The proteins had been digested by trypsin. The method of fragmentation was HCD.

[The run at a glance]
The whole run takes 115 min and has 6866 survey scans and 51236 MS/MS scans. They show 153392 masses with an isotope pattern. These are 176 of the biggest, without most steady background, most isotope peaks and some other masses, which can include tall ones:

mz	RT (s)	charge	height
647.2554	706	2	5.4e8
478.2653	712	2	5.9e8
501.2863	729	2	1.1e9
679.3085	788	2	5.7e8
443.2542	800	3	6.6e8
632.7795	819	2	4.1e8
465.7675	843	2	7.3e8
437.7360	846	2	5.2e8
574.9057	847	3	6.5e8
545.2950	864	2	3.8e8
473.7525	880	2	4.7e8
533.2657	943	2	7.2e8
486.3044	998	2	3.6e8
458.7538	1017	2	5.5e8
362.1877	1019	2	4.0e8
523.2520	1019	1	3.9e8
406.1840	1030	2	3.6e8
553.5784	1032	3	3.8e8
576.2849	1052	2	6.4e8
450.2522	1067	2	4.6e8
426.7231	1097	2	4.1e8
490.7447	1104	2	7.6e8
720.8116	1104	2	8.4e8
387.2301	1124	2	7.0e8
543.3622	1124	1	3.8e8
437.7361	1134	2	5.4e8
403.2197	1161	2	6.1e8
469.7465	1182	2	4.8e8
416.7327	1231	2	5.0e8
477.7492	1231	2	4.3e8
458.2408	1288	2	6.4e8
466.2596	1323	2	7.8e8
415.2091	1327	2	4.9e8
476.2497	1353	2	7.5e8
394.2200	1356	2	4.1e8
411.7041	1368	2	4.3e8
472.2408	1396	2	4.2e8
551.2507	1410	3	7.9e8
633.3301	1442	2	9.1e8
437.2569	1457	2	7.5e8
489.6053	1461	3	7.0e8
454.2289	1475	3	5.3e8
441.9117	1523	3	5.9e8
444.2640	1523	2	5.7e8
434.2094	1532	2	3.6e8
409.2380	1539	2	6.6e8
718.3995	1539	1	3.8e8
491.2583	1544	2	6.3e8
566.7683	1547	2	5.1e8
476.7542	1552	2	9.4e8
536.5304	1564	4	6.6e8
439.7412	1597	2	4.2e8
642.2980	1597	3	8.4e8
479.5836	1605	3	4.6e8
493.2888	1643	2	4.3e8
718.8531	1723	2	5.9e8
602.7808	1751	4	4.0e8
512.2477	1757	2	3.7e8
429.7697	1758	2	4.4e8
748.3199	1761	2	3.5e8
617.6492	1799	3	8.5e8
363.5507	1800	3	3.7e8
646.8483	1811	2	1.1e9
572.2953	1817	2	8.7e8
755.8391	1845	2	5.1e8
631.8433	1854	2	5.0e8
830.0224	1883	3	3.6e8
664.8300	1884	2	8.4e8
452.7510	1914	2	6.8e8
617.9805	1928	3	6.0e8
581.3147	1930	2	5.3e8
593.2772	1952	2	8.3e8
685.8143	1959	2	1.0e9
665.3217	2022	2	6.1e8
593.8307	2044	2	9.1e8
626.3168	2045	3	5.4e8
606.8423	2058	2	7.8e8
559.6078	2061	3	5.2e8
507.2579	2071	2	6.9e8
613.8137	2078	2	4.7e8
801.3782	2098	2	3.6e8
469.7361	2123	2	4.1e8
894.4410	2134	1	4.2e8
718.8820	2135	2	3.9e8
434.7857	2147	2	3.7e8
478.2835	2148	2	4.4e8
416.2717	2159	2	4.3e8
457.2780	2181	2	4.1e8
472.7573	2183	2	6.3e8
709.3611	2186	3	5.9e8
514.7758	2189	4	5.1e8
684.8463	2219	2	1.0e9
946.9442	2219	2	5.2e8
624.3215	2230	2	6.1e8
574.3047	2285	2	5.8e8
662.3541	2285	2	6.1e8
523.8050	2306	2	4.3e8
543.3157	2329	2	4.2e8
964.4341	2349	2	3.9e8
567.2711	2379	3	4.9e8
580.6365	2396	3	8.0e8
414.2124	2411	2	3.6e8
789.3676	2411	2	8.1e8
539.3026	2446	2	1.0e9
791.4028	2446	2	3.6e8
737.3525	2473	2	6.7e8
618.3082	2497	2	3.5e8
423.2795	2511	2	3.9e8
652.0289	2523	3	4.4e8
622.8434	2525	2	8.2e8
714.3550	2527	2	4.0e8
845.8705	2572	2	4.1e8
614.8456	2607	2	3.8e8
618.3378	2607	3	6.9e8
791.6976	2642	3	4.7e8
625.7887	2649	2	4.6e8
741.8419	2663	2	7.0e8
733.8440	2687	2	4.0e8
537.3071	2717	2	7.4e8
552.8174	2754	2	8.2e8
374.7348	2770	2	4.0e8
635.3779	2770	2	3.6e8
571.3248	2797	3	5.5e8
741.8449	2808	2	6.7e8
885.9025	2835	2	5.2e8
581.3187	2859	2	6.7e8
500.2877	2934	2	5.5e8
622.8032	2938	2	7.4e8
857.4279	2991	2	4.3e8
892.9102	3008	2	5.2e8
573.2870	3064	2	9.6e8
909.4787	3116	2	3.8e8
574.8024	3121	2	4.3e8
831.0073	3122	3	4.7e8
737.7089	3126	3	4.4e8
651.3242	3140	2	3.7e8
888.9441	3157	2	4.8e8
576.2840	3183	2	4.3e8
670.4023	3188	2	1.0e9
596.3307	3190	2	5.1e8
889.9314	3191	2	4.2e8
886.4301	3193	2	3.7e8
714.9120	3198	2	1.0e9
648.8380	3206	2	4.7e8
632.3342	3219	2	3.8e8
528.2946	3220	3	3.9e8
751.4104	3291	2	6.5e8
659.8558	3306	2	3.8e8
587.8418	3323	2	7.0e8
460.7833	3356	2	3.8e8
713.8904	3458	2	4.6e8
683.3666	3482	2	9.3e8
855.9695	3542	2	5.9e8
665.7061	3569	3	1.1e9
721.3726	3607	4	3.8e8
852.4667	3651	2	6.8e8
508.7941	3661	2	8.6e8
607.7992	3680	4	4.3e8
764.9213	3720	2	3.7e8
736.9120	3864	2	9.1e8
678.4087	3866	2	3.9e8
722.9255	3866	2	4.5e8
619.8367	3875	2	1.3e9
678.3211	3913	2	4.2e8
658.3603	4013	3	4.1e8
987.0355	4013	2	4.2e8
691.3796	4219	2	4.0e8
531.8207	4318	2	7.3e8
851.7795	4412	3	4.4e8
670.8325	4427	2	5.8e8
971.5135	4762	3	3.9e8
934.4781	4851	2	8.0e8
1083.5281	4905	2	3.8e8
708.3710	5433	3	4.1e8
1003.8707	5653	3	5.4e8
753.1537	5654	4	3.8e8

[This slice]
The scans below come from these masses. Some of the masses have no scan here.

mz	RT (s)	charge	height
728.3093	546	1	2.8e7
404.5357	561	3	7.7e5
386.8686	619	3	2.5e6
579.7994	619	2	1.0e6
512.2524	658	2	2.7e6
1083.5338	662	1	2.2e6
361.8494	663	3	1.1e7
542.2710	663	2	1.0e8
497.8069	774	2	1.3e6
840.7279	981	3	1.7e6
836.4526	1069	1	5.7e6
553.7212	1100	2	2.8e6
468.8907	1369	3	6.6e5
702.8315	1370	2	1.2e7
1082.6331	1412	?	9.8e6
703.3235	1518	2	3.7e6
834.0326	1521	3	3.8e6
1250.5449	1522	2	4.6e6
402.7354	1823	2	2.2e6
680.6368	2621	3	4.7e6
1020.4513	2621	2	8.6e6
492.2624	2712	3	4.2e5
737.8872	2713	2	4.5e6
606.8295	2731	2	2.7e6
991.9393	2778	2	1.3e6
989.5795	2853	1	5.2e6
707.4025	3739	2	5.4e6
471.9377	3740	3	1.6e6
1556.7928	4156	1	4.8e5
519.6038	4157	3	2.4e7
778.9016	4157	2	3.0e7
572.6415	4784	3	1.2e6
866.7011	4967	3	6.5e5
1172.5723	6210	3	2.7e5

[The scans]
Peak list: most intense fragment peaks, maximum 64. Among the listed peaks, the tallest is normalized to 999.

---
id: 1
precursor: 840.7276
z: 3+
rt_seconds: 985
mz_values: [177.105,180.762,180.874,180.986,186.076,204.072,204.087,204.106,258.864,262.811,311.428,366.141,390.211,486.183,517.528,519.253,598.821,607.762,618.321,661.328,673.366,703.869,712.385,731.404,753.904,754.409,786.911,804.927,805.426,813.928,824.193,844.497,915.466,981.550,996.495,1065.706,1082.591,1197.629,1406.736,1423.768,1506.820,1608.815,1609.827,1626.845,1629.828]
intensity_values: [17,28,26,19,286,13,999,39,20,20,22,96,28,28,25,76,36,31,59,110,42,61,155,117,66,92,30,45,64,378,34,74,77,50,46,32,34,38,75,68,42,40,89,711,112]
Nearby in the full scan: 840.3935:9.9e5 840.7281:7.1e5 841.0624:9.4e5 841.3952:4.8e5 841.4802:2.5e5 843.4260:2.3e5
Assignments:
390.21	y3 +QSR
519.25	y4 +E
618.32	y5 +V
731.40	y6 +I
844.50	y7 +I
981.55	y8 +H
1082.59	y9 +T
598.82	y10(2+) +N
186.08	HexNAc-H2O
204.09	HexNAc
366.14	HexHexNAc
712.39	Y0(2+)
813.93	Y1(2+)
915.47	Y2(2+)
996.50	Y3(2+)
1423.77	Y0
1626.85	Y1
Top candidate: IN[Glycan:HexNAc3Hex3]NTHIIVEQSR via the M+1 peak, good, 90%

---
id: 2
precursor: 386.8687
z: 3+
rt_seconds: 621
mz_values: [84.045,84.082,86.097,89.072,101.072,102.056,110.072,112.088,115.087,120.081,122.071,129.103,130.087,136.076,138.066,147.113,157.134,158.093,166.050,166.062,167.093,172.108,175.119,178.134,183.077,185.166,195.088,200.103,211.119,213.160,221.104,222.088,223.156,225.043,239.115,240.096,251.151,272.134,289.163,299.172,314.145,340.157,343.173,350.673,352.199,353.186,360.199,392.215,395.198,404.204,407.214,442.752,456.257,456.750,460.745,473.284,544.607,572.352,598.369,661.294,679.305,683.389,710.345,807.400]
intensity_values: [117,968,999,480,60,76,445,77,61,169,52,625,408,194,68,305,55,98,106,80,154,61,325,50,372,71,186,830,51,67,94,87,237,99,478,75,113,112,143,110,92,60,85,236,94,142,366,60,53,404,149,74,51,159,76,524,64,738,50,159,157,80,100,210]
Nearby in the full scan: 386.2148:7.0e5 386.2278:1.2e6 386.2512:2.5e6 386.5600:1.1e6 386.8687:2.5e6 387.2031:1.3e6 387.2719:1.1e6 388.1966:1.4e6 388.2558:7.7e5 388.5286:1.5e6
Assignments:
147.11	y1 +K
710.35	y5
807.40	y6 +P
404.20	y6(2+)
460.75	y7(2+) +I
353.19	y8(3+) +H
239.12	b2 +TH
352.20	b3 +I
129.10	y1-18
130.09	y1-17
395.20	y6-18(2+)
221.10	b2-18
211.12	a2
661.29	PYRED internal
84.05	immonium E-18
84.08	immonium K-17
86.10	immonium L/I
102.06	immonium E
110.07	immonium H
112.09	immonium R-17
136.08	immonium Y
Top candidate: THIPYREDK, firm, 98%

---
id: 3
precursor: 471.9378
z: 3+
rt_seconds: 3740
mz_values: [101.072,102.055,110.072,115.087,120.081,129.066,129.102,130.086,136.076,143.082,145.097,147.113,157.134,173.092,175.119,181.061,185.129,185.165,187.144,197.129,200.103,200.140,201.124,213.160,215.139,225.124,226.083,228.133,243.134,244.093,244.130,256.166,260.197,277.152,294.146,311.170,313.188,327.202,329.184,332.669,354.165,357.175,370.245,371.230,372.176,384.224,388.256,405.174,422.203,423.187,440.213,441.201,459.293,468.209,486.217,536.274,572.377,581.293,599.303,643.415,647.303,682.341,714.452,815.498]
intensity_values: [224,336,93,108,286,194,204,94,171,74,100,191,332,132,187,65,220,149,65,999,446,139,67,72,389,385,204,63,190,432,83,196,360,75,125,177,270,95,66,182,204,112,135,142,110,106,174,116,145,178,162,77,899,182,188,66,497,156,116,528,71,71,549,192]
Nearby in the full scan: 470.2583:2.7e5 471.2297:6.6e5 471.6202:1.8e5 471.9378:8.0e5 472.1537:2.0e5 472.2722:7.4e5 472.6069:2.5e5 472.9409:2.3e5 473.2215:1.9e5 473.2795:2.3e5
Assignments:
147.11	y1 +K
260.20	y2 +L
388.26	y3 +Q
459.29	y4 +A
572.38	y5 +I
643.42	y6 +A
714.45	y7 +A
815.50	y8 +T
243.13	b2 +EI
372.18	b3 +E
486.22	b4 +N
599.30	b5 +I
129.10	y1-18
130.09	y1-17
370.25	y3-18
371.23	y3-17
225.12	b2-18
354.17	b3-18
468.21	b4-18
581.29	b5-18
682.34	b6-18
102.06	a1
215.14	a2
115.09	AA-28 internal
143.08	AA internal
145.10	TA-28 internal
157.13	AI-28 internal
173.09	TA internal
185.13	AI internal
200.10	AQ internal
200.14	NI-28 internal
226.08	EN-18 internal
228.13	NI internal
244.09	EN internal
244.13	TAA internal
256.17	AAI internal
311.17	NIT-18 internal
313.19	IAQ internal
327.20	AAIA internal
329.18	NIT internal
357.18	IEN internal
384.22	AIAQ internal
101.07	immonium Q
Top candidate: EIENITAAIAQLK, firm, 99%

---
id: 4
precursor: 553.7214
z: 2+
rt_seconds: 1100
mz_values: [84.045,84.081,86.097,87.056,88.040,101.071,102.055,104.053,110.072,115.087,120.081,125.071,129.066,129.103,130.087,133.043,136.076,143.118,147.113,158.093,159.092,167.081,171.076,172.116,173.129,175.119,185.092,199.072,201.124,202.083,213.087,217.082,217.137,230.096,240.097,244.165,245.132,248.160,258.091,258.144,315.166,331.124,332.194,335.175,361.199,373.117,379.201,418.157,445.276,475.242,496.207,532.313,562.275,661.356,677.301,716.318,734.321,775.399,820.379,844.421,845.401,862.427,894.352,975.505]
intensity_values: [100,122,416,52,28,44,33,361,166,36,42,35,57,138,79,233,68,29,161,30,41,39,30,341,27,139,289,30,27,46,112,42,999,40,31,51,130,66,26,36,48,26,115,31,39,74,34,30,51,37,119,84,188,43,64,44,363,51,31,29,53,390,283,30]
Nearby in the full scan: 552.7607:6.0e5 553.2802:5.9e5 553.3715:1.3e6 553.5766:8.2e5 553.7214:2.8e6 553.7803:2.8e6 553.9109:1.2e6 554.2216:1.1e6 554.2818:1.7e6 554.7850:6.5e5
Assignments:
175.12	y1 +R
361.20	y2 +W
475.24	y3 +N
562.28	y4 +S
677.30	y5 +D
734.32	y6 +G
894.35	y7 +C[Carbamidomethyl]
496.21	y8(2+) +P
213.09	b2 +DP
373.12	b3 +C[Carbamidomethyl]
158.09	y1-17
716.32	y6-18
88.04	a1
185.09	a2
87.06	immonium N
133.04	immonium C(cam)
159.09	immonium W
Top candidate: DPC[Carbamidomethyl]GDSNWR, firm, 99%

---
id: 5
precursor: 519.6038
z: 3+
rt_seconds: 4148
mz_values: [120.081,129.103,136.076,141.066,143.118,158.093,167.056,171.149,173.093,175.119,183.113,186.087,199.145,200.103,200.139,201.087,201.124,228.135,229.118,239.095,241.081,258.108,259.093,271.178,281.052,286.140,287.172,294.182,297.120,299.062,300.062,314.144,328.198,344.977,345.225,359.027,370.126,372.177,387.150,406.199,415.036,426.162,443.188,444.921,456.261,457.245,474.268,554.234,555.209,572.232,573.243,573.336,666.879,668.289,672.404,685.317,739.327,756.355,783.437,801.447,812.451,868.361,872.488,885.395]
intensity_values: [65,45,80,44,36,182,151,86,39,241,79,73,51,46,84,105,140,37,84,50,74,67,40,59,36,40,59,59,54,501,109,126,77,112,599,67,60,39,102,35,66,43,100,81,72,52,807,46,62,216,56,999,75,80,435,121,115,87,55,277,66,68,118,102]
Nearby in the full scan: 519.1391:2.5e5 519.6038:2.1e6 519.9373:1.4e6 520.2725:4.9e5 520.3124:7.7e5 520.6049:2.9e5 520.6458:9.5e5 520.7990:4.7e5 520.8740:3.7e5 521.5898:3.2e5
Assignments:
175.12	y1 +R
345.23	y3 +GL
474.27	y4 +E
573.34	y5 +V
287.17	y5(2+)
672.40	y6 +V
801.45	y7 +E
872.49	y8 +A
186.09	b2 +NA
314.14	b3 +Q
443.19	b4 +E
572.23	b5 +E
685.32	b6 +L
756.36	b7 +A
885.40	b8 +E
271.18	y2-17
328.20	y3-17
456.26	y4-18
457.25	y4-17
783.44	y7-18
297.12	b3-17
426.16	b4-17
555.21	b5-17
668.29	b6-17
739.33	b7-17
868.36	b8-17
158.09	a2
171.15	VV-28 internal
173.09	AE-28 internal
199.15	VV internal
200.10	AQ internal
201.09	AE internal
201.12	EV-28 internal
229.12	EV internal
241.08	EE-18 internal
258.11	QE internal
259.09	EE internal
286.14	VEG internal
372.18	EEL internal
387.15	QEE internal
Top candidate: NAQEELAEVVEGLR, firm, 99%

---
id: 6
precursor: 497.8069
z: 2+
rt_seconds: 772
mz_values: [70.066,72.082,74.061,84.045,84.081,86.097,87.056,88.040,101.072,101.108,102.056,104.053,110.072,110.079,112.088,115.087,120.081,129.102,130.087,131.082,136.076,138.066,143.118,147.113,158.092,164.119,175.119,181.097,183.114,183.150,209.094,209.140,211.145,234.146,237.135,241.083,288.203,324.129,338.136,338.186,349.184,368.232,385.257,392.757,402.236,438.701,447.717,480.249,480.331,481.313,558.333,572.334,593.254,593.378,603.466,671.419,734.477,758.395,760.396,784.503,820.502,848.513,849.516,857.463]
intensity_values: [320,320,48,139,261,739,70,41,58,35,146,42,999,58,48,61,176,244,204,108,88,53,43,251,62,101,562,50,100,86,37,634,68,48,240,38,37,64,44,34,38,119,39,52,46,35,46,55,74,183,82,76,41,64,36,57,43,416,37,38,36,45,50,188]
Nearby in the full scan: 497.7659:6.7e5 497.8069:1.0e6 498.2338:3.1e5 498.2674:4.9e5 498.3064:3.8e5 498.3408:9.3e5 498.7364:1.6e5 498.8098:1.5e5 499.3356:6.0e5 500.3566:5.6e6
Assignments:
147.11	y1 +K
234.15	y2 +S
402.24	y4 +PA
558.33	y5 +R
671.42	y6 +I
784.50	y7 +L
392.76	y7(2+)
593.38	b5
129.10	y1-18
130.09	y1-17
84.05	a1
183.11	a2
480.33	LIRP internal
70.07	immonium P
72.08	immonium V
84.08	immonium K-17
86.10	immonium L/I
101.07	immonium Q
101.11	immonium K
112.09	immonium R-17
Top candidate: [Gln->pyro-Glu]-QVLIRPASK, firm, 99%

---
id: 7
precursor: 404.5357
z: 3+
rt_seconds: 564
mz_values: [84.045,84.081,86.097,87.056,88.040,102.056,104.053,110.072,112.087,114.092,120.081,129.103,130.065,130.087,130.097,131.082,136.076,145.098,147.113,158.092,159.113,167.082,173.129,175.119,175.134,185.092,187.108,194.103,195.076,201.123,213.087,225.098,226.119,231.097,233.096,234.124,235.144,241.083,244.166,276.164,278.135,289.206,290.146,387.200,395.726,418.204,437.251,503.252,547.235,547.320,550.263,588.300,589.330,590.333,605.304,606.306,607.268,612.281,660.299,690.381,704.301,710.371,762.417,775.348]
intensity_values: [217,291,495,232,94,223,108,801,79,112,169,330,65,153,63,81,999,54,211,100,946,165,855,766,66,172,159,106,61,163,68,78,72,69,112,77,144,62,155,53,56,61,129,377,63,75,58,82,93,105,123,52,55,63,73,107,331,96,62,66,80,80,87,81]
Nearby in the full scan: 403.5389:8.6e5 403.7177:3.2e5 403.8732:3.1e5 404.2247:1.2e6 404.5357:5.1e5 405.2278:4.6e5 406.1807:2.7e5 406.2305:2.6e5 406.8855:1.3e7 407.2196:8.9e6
Assignments:
175.12	y1 +R
418.20	y3 +EN
278.14	y4(2+) +H
612.28	y5 +G
775.35	y6 +Y
225.10	b2 +HS
437.25	b4 +VL
158.09	y1-17
84.05	immonium E-18
86.10	immonium L/I
87.06	immonium N
102.06	immonium E
110.07	immonium H
112.09	immonium R-17
136.08	immonium Y
Top candidate: HSVLYGHENR, firm, 99%

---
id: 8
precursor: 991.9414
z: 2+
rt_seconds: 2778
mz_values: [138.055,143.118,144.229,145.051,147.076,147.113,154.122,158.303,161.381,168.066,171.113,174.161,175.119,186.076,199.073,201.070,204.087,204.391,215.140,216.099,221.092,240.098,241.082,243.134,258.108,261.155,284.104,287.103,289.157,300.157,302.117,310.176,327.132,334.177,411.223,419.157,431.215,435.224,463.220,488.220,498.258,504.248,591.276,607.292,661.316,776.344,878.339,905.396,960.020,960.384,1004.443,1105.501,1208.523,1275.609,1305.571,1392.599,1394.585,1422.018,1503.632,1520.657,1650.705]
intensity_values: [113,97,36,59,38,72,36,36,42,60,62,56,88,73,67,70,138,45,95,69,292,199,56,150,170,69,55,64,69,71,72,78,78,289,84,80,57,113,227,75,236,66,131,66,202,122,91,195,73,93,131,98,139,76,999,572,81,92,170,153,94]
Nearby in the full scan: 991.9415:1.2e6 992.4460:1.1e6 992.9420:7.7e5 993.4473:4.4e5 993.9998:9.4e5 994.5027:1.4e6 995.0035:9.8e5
Assignments:
147.11	y1 +K
310.18	y2 +Y
411.22	y3 +T
498.26	y4 +S
661.32	y5 +Y
776.34	y6 +D
905.40	y7 +E
1004.44	y8 +V
1105.50	y9 +T
1208.52	y10 +C
1305.57	y11 +P
1392.60	y12 +S
1520.66	y13 +Q
221.09	b2 +YG
334.18	b3 +L
463.22	b4 +E
591.28	b5 +Q
1503.63	y13-17
435.22	a4
143.12	GL-28 internal
171.11	GL internal
201.07	PC internal
215.14	LE-28 internal
216.10	QS internal
240.10	EQ-18 internal
243.13	LE internal
258.11	EQ internal
284.10	PCT-18 internal
300.16	GLE internal
302.12	PCT internal
Top candidate: YGLEQSPCTVEDYSTYK, firm, 99%

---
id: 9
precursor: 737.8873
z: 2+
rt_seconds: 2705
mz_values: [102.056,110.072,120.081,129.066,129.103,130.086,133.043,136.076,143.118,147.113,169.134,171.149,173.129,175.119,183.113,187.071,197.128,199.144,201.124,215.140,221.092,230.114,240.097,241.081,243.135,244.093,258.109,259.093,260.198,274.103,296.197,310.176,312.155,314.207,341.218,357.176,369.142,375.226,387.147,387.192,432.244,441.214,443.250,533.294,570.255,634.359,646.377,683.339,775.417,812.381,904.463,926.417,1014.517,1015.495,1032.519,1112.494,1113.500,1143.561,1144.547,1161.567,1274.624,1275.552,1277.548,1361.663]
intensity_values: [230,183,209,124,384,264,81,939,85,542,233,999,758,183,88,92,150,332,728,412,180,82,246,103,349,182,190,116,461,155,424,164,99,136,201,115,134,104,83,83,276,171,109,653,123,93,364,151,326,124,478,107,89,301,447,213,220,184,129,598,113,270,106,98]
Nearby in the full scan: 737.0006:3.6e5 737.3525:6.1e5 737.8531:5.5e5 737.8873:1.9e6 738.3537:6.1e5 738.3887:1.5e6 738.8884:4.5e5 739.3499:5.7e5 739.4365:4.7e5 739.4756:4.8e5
Assignments:
147.11	y1 +K
260.20	y2 +L
375.23	y3 +D
432.24	y4 +G
533.29	y5 +T
646.38	y6 +I
775.42	y7 +E
904.46	y8 +E
1032.52	y9 +Q
1161.57	y10 +E
1361.66	y12 +SI
201.12	b2 +LS
314.21	b3 +I
443.25	b4 +E
129.10	y1-18
130.09	y1-17
1014.52	y9-18
1015.50	y9-17
1143.56	y10-18
1144.55	y10-17
183.11	b2-18
296.20	b3-18
173.13	a2
197.13	IT-18 internal
215.14	IT internal
230.11	EQ-28 internal
240.10	EQ-18 internal
241.08	EE-18 internal
243.14	IE internal
258.11	EQ internal
259.09	EE internal
274.10	TGD internal
102.06	immonium E
Top candidate: LSIEQEEITGDLK, firm, 99%
Probable second peptide in the scan: VVYGENEIEMYK, 2+, precursor 737.35. Ions: b2 199.14, y2 310.18, y3 441.21, y4 570.26, y5 683.34, y6 812.38, y9 1112.49, y10 1275.55

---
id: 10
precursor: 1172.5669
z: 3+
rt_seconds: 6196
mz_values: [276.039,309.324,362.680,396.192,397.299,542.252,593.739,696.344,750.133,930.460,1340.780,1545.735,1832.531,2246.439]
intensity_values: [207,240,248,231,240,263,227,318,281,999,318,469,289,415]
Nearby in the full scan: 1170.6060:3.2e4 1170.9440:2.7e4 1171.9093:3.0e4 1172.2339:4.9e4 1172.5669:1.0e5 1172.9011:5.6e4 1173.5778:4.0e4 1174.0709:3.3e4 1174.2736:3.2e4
Assignments:
696.34	y6
930.46	y8 +SF
1545.74	y13
542.25	b5
Top candidate: ETPVDATPQIIN[Deamidated]LYDDAIC[Carbamidomethyl]ENLVSFYDLSAK, tentative, 40% or ETPVDATPQ[Deamidated]IINLYDDAIC[Carbamidomethyl]ENLVSFYDLSAK, speculative, 10% or ETPVDATPQIINLYDDAIC[Carbamidomethyl]ENLVSFYDLSAK via the M+1 peak, speculative, 5%

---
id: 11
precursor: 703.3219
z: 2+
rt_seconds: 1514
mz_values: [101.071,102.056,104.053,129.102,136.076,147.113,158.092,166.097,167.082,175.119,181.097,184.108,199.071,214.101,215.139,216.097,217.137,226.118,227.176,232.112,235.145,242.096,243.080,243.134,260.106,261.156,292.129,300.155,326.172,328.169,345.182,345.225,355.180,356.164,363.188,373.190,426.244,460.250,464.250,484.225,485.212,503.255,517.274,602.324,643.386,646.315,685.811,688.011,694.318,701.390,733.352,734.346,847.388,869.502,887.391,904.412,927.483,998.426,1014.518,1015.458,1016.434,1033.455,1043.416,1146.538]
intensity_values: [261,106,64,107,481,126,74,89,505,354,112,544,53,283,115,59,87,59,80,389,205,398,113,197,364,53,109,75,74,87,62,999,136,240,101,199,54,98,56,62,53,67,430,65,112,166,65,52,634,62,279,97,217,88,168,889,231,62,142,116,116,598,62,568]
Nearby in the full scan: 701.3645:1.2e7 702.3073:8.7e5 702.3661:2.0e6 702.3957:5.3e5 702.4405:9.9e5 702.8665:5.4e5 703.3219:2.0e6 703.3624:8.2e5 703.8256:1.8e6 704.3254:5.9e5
Assignments:
175.12	y1 +R
345.23	y3 +GL
460.25	y4 +N[Deamidated]
517.27	y5 +G
646.32	y6 +E
733.35	y7 +S
847.39	y8 +N
904.41	y9 +G
1033.46	y10 +E
1146.54	y11 +L
260.11	b2 +QM
373.19	b3 +L
158.09	y1-17
887.39	y9-17
1016.43	y10-17
242.10	b2-18
243.08	b2-17
355.18	b3-18
356.16	b3-17
484.23	b4-18
485.21	b4-17
1043.42	b10-18
101.07	a1
232.11	a2
694.32	prec-18(2+)
215.14	LE-28 internal
243.13	LE internal
300.16	LEG internal
102.06	immonium E
104.05	immonium M
Top candidate: QMLEGNSEGN[Deamidated]GLR, firm, 99%

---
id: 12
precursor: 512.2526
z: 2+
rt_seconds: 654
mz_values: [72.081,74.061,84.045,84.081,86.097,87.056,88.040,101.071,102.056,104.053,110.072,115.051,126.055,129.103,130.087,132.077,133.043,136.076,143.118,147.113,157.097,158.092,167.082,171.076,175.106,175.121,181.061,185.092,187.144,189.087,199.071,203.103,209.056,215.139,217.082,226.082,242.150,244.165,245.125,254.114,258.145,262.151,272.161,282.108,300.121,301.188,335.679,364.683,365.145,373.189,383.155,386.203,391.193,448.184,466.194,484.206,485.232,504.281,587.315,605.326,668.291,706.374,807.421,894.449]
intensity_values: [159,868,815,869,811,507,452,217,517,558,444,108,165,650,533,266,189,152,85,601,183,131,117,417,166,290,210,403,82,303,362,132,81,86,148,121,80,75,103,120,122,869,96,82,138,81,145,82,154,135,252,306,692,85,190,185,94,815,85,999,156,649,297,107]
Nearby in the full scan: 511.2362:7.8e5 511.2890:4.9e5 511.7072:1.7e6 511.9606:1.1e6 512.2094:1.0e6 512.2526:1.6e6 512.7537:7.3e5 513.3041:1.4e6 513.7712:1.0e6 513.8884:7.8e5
Assignments:
175.12	y1 +R
262.15	y2 +S
391.19	y3 +E
504.28	y4 +L
605.33	y5 +T
706.37	y6 +T
807.42	y7 +T
894.45	y8 +S
217.08	b2 +ES
158.09	y1-17
245.13	y2-17
587.32	y5-18
199.07	b2-18
300.12	b3-18
102.06	a1
189.09	a2
74.06	immonium T
84.05	immonium E-18
86.10	immonium L/I
Top candidate: ESTTTLESR, firm, 99%

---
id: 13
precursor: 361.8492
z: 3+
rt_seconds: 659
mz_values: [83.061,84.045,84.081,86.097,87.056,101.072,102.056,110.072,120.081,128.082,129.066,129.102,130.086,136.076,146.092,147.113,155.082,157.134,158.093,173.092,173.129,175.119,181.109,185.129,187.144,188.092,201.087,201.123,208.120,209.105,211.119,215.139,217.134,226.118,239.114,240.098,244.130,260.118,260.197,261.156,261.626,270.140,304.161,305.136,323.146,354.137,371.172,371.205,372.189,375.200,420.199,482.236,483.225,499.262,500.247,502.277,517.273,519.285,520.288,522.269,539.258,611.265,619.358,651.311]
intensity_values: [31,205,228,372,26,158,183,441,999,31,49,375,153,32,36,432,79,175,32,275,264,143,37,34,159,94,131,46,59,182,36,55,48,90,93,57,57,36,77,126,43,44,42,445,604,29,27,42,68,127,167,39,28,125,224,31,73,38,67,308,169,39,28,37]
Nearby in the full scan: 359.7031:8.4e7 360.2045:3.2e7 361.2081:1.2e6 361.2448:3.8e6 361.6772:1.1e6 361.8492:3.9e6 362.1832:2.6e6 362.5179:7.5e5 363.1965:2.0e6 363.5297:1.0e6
Assignments:
147.11	y1 +K
261.16	y2 +N
517.27	y4 +QQ
209.11	b2 +HA
323.15	b3 +N
420.20	b4 +P
129.10	y1-18
130.09	y1-17
244.13	y2-17
371.21	y3-18
372.19	y3-17
499.26	y4-18
500.25	y4-17
305.14	b3-18
181.11	a2
84.05	immonium Q-17
84.08	immonium K-17
87.06	immonium N
101.07	immonium Q
110.07	immonium H
120.08	immonium F
Top candidate: HANPFQQNK, firm, 99%

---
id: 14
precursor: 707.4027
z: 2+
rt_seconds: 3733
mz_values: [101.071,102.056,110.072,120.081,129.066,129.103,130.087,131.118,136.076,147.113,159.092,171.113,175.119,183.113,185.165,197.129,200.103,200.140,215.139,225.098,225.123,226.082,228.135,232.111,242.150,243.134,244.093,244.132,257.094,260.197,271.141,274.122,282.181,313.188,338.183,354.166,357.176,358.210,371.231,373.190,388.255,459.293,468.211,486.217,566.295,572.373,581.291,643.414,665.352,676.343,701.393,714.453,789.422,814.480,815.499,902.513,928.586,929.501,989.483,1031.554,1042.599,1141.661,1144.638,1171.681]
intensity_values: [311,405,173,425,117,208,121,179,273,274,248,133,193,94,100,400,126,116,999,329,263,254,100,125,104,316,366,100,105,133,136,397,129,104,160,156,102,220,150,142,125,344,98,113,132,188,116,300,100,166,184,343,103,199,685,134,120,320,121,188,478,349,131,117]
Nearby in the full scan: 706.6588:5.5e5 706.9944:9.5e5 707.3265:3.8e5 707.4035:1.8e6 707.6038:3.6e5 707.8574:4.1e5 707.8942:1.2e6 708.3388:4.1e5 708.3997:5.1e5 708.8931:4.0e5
The same neutral mass as scan 3, at another charge and at about the same time. Shared peaks include that scan's y1, y2, y3, y4, y5, y6, y7 and y8.
Assignments:
147.11	y1 +K
260.20	y2 +L
388.26	y3 +Q
459.29	y4 +A
572.37	y5 +I
643.41	y6 +A
714.45	y7 +A
815.50	y8 +T
928.59	y9 +I
243.13	b2 +EI
486.22	b4 +EN
129.10	y1-18
130.09	y1-17
371.23	y3-17
225.12	b2-18
354.17	b3-18
468.21	b4-18
581.29	b5-18
102.06	a1
215.14	a2
313.19	IAQ internal
357.18	IEN internal
101.07	immonium Q
Top candidate: EIENITAAIAQLK, firm, 99%

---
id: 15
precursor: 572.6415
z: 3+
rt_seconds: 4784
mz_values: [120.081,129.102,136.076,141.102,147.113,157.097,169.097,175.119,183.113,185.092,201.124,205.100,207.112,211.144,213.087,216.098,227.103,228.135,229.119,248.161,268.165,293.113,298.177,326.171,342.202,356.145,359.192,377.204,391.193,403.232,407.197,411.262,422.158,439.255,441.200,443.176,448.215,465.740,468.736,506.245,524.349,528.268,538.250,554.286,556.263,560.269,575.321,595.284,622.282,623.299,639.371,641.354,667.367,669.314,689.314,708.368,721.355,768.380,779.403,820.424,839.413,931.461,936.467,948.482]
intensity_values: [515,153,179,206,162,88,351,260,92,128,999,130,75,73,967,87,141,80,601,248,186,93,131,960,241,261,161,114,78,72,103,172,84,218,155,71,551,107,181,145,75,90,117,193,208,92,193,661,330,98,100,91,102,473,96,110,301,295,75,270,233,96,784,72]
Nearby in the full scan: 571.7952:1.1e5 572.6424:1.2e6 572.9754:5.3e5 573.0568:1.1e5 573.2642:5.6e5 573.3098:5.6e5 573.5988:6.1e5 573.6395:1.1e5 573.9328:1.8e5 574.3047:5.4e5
Assignments:
147.11	y1 +K
248.16	y2 +T
377.20	y3 +E
506.25	y4 +E
669.31	y5 +Y
768.38	y6 +V
839.41	y7 +A
936.47	y8 +P
468.74	y8(2+)
229.12	b2 +DL
342.20	b3 +L
439.26	b4 +P
554.29	b5 +D
667.37	b6 +L
129.10	y1-18
359.19	y3-18
201.12	a2
411.26	a4
639.37	a6
268.17	PAV internal
326.17	LPD internal
422.16	YEE internal
560.27	PAVYE internal
689.31	PAVYEE internal
136.08	immonium Y
Top candidate: DLLPDLLPAVYEETK, firm, 99%

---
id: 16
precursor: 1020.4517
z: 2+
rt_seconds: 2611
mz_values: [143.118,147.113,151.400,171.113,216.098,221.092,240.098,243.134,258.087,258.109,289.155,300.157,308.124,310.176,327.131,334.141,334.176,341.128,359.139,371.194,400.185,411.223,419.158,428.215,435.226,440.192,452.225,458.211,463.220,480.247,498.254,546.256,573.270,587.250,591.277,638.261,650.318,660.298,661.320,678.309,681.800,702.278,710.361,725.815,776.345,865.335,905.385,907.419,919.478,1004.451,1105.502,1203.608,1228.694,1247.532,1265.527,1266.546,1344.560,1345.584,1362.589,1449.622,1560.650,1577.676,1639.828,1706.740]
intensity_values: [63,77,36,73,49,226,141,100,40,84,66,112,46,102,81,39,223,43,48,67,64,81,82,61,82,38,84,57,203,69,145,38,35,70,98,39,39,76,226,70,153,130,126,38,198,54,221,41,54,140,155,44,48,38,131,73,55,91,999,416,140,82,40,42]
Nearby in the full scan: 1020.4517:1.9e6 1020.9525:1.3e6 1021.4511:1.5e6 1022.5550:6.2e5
Against scan 8, the neutral mass is about 57.02 Da heavier. Shared peaks include that scan's y2, y3, y4, y5, y6, y7, y8 and y9. Shifted by that mass: that scan's y10 to 1265.53, y11 to 1362.59, y12 to 1449.62, y13 to 1577.68.
Assignments:
147.11	y1 +K
310.18	y2 +Y
411.22	y3 +T
498.25	y4 +S
661.32	y5 +Y
776.35	y6 +D
905.39	y7 +E
1004.45	y8 +V
1105.50	y9 +T
1265.53	y10 +C[Carbamidomethyl]
1362.59	y11 +P
681.80	y11(2+)
1449.62	y12 +S
1577.68	y13 +Q
221.09	b2 +YG
334.18	b3 +L
463.22	b4 +E
591.28	b5 +Q
678.31	b6 +S
480.25	y4-18
1560.65	y13-17
573.27	b5-18
660.30	b6-18
1247.53	b11-17
435.23	a4
650.32	a6
143.12	GL-28 internal
171.11	GL internal
216.10	QS internal
240.10	EQ-18 internal
243.13	LE internal
258.11	EQ internal
300.16	GLE internal
341.13	PC[Carbamidomethyl]T-18 internal
359.14	PC[Carbamidomethyl]T internal
371.19	LEQ internal
428.22	GLEQ internal
587.25	PC[Carbamidomethyl]TVE internal
702.28	PC[Carbamidomethyl]TVED internal
Top candidate: YGLEQSPC[Carbamidomethyl]TVEDYSTYK, firm, 99%

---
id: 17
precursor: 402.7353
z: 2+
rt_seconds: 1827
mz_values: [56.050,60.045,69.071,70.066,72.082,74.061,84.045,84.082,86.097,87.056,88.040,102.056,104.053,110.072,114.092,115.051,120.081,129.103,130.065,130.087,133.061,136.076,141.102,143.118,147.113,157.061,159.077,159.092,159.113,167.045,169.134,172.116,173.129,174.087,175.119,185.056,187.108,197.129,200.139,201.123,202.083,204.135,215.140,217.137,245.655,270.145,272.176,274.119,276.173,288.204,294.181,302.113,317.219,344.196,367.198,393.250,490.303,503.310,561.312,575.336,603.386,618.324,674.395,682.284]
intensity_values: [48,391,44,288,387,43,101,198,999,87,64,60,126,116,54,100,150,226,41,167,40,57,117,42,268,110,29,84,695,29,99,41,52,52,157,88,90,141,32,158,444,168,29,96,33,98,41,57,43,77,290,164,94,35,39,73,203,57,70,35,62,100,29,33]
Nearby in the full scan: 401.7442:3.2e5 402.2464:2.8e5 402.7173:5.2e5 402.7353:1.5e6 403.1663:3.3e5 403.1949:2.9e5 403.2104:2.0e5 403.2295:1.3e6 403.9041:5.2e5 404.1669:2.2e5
Assignments:
147.11	y1 +K
294.18	y2 +F
393.25	y3 +V
490.30	y4 +P
245.66	y4(2+)
603.39	y5 +L
202.08	b2 +SN
129.10	y1-18
130.09	y1-17
276.17	y2-18
185.06	b2-17
60.05	a1
174.09	a2
169.13	PV-28 internal
197.13	PV internal
344.20	PVF internal
70.07	immonium P
72.08	immonium V
84.08	immonium K-17
86.10	immonium L/I
87.06	immonium N
120.08	immonium F
Top candidate: SNLPVFK, firm, 99%

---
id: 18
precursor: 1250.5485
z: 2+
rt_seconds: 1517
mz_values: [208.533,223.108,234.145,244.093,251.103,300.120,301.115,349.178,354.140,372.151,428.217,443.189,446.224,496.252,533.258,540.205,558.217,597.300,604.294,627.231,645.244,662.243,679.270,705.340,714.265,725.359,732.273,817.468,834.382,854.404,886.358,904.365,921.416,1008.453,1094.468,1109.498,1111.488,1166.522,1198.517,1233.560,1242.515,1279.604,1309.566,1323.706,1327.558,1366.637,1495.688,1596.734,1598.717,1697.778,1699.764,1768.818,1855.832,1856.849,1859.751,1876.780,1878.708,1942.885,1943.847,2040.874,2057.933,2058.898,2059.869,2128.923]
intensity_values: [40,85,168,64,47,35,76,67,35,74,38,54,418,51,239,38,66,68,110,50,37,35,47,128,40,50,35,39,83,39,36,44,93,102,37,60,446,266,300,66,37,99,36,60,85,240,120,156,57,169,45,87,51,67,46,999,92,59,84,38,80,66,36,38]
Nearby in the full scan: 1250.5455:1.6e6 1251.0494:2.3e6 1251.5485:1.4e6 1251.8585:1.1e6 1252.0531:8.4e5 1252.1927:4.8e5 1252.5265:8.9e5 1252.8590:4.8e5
Assignments:
234.15	y2 +SK
349.18	y3 +D
446.22	y4 +P
533.26	y5 +S
604.29	y6 +A
705.34	y7 +T
834.38	y8 +E
921.42	y9 +S
1008.45	y10 +S
1109.50	y11 +T
1166.52	y12 +G
1279.60	y13 +L
1366.64	y14 +S
1495.69	y15 +E
1596.73	y16 +T
1697.78	y17 +T
1768.82	y18 +A
1855.83	y19 +S
1942.89	y20 +S
2057.93	y21 +D
2128.92	y22 +A
301.12	b4
372.15	b5 +A
443.19	b6 +A
558.22	b7 +D
645.24	b8 +S
732.27	b9 +S
904.37	b11 +AT
428.22	y4-18
2040.87	y21-17
354.14	b5-18
540.21	b7-18
627.23	b8-18
714.27	b9-18
886.36	b11-18
244.09	AGD internal
300.12	SPD internal
1856.85	y19 iso1
Top candidate: GAGDAADSSATTESLGTSSETASPDSK, firm, 99%

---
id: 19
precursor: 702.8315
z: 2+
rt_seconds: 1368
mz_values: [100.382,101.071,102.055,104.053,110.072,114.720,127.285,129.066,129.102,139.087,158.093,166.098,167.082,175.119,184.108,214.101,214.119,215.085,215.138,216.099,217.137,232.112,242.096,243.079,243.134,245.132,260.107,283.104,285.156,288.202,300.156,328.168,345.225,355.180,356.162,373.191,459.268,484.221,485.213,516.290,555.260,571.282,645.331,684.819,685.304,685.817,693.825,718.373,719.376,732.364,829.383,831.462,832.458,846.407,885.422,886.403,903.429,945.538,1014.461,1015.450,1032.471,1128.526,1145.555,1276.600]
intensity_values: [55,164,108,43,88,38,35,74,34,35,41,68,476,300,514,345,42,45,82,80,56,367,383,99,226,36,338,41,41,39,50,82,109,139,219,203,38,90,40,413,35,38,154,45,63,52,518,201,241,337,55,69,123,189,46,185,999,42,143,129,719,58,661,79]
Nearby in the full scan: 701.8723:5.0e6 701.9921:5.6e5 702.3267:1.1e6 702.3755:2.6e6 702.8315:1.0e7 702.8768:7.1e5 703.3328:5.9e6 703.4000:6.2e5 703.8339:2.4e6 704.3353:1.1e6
Against scan 11, this peptide measures about 0.98 Da lighter. The peaks in common include scan 11's b2, b3, y1 and y3. Moved by the same mass: scan 11's y4 to 459.27, y5 to 516.29, y6 to 645.33, y7 to 732.36, y8 to 846.41.
Assignments:
175.12	y1 +R
288.20	y2 +L
345.23	y3 +G
459.27	y4 +N
516.29	y5 +G
645.33	y6 +E
732.36	y7 +S
846.41	y8 +N
903.43	y9 +G
1032.47	y10 +E
1145.56	y11 +L
1276.60	y12 +M
260.11	b2 +QM
373.19	b3 +L
158.09	y1-17
829.38	y8-17
885.42	y9-18
886.40	y9-17
1014.46	y10-18
1015.45	y10-17
1128.53	y11-17
242.10	b2-18
243.08	b2-17
355.18	b3-18
356.16	b3-17
484.22	b4-18
101.07	a1
232.11	a2
693.83	prec-18(2+)
215.14	LE-28 internal
217.14	ML-28 internal
243.13	LE internal
245.13	ML internal
285.16	NGL internal
300.16	LEG internal
102.06	immonium E
104.05	immonium M
Top candidate: QMLEGNSEGNGLR, firm, 99%

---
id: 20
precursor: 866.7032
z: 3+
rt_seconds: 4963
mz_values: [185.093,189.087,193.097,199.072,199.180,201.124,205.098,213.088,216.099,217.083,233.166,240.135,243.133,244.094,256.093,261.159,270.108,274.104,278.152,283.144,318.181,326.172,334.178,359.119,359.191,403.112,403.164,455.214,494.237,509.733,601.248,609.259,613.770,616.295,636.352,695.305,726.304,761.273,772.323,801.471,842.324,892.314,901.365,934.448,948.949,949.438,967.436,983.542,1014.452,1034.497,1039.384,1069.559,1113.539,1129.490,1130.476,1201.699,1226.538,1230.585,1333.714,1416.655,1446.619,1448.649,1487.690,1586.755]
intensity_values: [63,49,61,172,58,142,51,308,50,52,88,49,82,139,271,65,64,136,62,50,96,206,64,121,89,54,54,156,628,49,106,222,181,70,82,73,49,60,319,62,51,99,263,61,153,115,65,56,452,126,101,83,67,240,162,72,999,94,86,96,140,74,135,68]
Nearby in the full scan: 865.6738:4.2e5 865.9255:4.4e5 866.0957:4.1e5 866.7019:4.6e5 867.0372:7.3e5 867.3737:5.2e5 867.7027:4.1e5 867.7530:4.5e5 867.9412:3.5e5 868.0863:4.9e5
Assignments:
494.24	y4
609.26	y5 +D
772.32	y6 +Y
901.37	y7 +E
1014.45	y8 +L
1129.49	y9 +D
1226.54	y10 +P
613.77	y10(2+)
695.31	y11(2+) +Y
1446.62	y12 +G
244.09	b2 +NE
359.12	b3 +D
601.25	b5 +LE
761.27	b6 +C[Carbamidomethyl]
892.31	b7 +M
1039.38	b8 +F
216.10	a2
185.09	PD-28 internal
205.10	GF internal
213.09	PD internal
233.17	FL-28 internal
243.13	LE internal
261.16	FL internal
318.18	FLG internal
326.17	PDL internal
334.18	LGY internal
403.16	LEC[Carbamidomethyl] internal
455.21	PDLE internal
Top candidate: NEDLEC[Carbamidomethyl]MFLGYPDLEYDGFDR, firm, 99%

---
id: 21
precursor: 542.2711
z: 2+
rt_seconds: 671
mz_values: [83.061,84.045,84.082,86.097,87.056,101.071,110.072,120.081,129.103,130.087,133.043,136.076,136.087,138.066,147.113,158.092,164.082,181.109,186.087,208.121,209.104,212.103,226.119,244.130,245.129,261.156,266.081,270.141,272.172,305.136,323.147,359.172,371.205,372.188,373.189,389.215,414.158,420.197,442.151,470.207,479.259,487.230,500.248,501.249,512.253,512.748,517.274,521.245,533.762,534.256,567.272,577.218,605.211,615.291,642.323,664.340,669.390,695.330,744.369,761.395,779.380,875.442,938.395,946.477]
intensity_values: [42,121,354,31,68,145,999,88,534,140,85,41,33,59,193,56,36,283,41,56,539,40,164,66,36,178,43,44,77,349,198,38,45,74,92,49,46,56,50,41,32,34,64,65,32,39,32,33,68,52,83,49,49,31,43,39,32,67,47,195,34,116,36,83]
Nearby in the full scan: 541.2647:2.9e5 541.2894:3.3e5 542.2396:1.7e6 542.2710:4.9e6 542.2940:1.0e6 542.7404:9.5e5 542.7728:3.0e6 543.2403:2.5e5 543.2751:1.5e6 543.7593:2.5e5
The same neutral mass as scan 13, at another charge and at about the same time. The peaks in common include scan 13's b2, b3, b4, y1, y2 and y4.
Assignments:
147.11	y1 +K
261.16	y2 +N
389.22	y3 +Q
517.27	y4 +Q
664.34	y5 +F
761.40	y6 +P
875.44	y7 +N
946.48	y8 +A
209.10	b2 +HA
323.15	b3 +N
420.20	b4 +P
567.27	b5 +F
695.33	b6 +Q
129.10	y1-18
130.09	y1-17
244.13	y2-17
371.21	y3-18
372.19	y3-17
500.25	y4-17
744.37	y6-17
305.14	b3-18
181.11	a2
533.76	prec-17(2+)
158.09	AN-28 internal
186.09	AN internal
212.10	NP internal
245.13	PF internal
359.17	NPF internal
373.19	PFQ internal
487.23	NPFQ internal
501.25	PFQQ internal
615.29	PFQQN internal
84.05	immonium Q-17
84.08	immonium K-17
87.06	immonium N
101.07	immonium Q
110.07	immonium H
120.08	immonium F
Top candidate: HANPFQQNK, firm, 99%

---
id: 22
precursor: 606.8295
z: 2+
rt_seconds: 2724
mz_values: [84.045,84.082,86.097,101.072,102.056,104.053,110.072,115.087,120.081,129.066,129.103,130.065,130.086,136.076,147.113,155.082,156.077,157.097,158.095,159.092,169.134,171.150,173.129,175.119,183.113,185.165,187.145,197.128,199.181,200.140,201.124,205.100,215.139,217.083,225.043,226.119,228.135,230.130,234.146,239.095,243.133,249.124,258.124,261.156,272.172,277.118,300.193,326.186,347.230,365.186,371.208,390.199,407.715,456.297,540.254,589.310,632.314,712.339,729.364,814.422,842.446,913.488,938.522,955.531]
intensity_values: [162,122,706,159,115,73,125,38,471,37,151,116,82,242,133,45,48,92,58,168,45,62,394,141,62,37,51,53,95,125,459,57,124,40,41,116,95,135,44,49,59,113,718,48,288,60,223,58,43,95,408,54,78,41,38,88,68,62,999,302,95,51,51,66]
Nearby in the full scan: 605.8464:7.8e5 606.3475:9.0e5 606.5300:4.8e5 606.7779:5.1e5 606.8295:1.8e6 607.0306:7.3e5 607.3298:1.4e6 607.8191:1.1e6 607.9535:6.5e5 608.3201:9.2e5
Assignments:
175.12	y1 +R
632.31	y7
729.36	y8 +P
365.19	y8(2+)
842.45	y9 +I
955.53	y10 +L
258.12	b2 +WA
371.21	b3 +L
712.34	y8-17
230.13	a2
226.12	PGA internal
84.05	immonium Q-17
86.10	immonium L/I
101.07	immonium Q
159.09	immonium W
Top candidate: WALIPGAGGSQR, good, 90%

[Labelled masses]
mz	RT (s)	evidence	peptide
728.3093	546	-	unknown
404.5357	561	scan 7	HSVLYGHENR
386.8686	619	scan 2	THIPYREDK
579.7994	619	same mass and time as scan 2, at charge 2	THIPYREDK
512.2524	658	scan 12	ESTTTLESR
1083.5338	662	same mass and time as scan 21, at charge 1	HANPFQQNK
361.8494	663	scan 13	HANPFQQNK
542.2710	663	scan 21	HANPFQQNK
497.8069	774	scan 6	[Gln->pyro-Glu]-QVLIRPASK
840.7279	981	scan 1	IN[Glycan:HexNAc3Hex3]NTHIIVEQSR via the M+1 peak
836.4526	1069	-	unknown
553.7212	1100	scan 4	DPC[Carbamidomethyl]GDSNWR
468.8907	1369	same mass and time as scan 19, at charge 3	QMLEGNSEGNGLR
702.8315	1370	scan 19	QMLEGNSEGNGLR
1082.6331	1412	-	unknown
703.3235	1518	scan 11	QMLEGNSEGN[Deamidated]GLR
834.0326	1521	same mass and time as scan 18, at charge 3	GAGDAADSSATTESLGTSSETASPDSK
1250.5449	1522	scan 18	GAGDAADSSATTESLGTSSETASPDSK
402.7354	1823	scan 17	SNLPVFK
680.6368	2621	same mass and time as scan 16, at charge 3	YGLEQSPC[Carbamidomethyl]TVEDYSTYK
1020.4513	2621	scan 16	YGLEQSPC[Carbamidomethyl]TVEDYSTYK
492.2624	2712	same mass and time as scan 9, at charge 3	LSIEQEEITGDLK
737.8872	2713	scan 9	LSIEQEEITGDLK
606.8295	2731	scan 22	WALIPGAGGSQR
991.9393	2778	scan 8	YGLEQSPCTVEDYSTYK
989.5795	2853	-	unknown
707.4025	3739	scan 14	EIENITAAIAQLK
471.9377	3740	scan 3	EIENITAAIAQLK
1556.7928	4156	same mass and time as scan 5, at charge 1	NAQEELAEVVEGLR
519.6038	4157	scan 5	NAQEELAEVVEGLR
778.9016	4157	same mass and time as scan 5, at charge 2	NAQEELAEVVEGLR
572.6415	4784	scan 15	DLLPDLLPAVYEETK
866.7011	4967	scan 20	NEDLEC[Carbamidomethyl]MFLGYPDLEYDGFDR
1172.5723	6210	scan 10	ETPVDATPQIIN[Deamidated]LYDDAIC[Carbamidomethyl]ENLVSFYDLSAK (only a guess)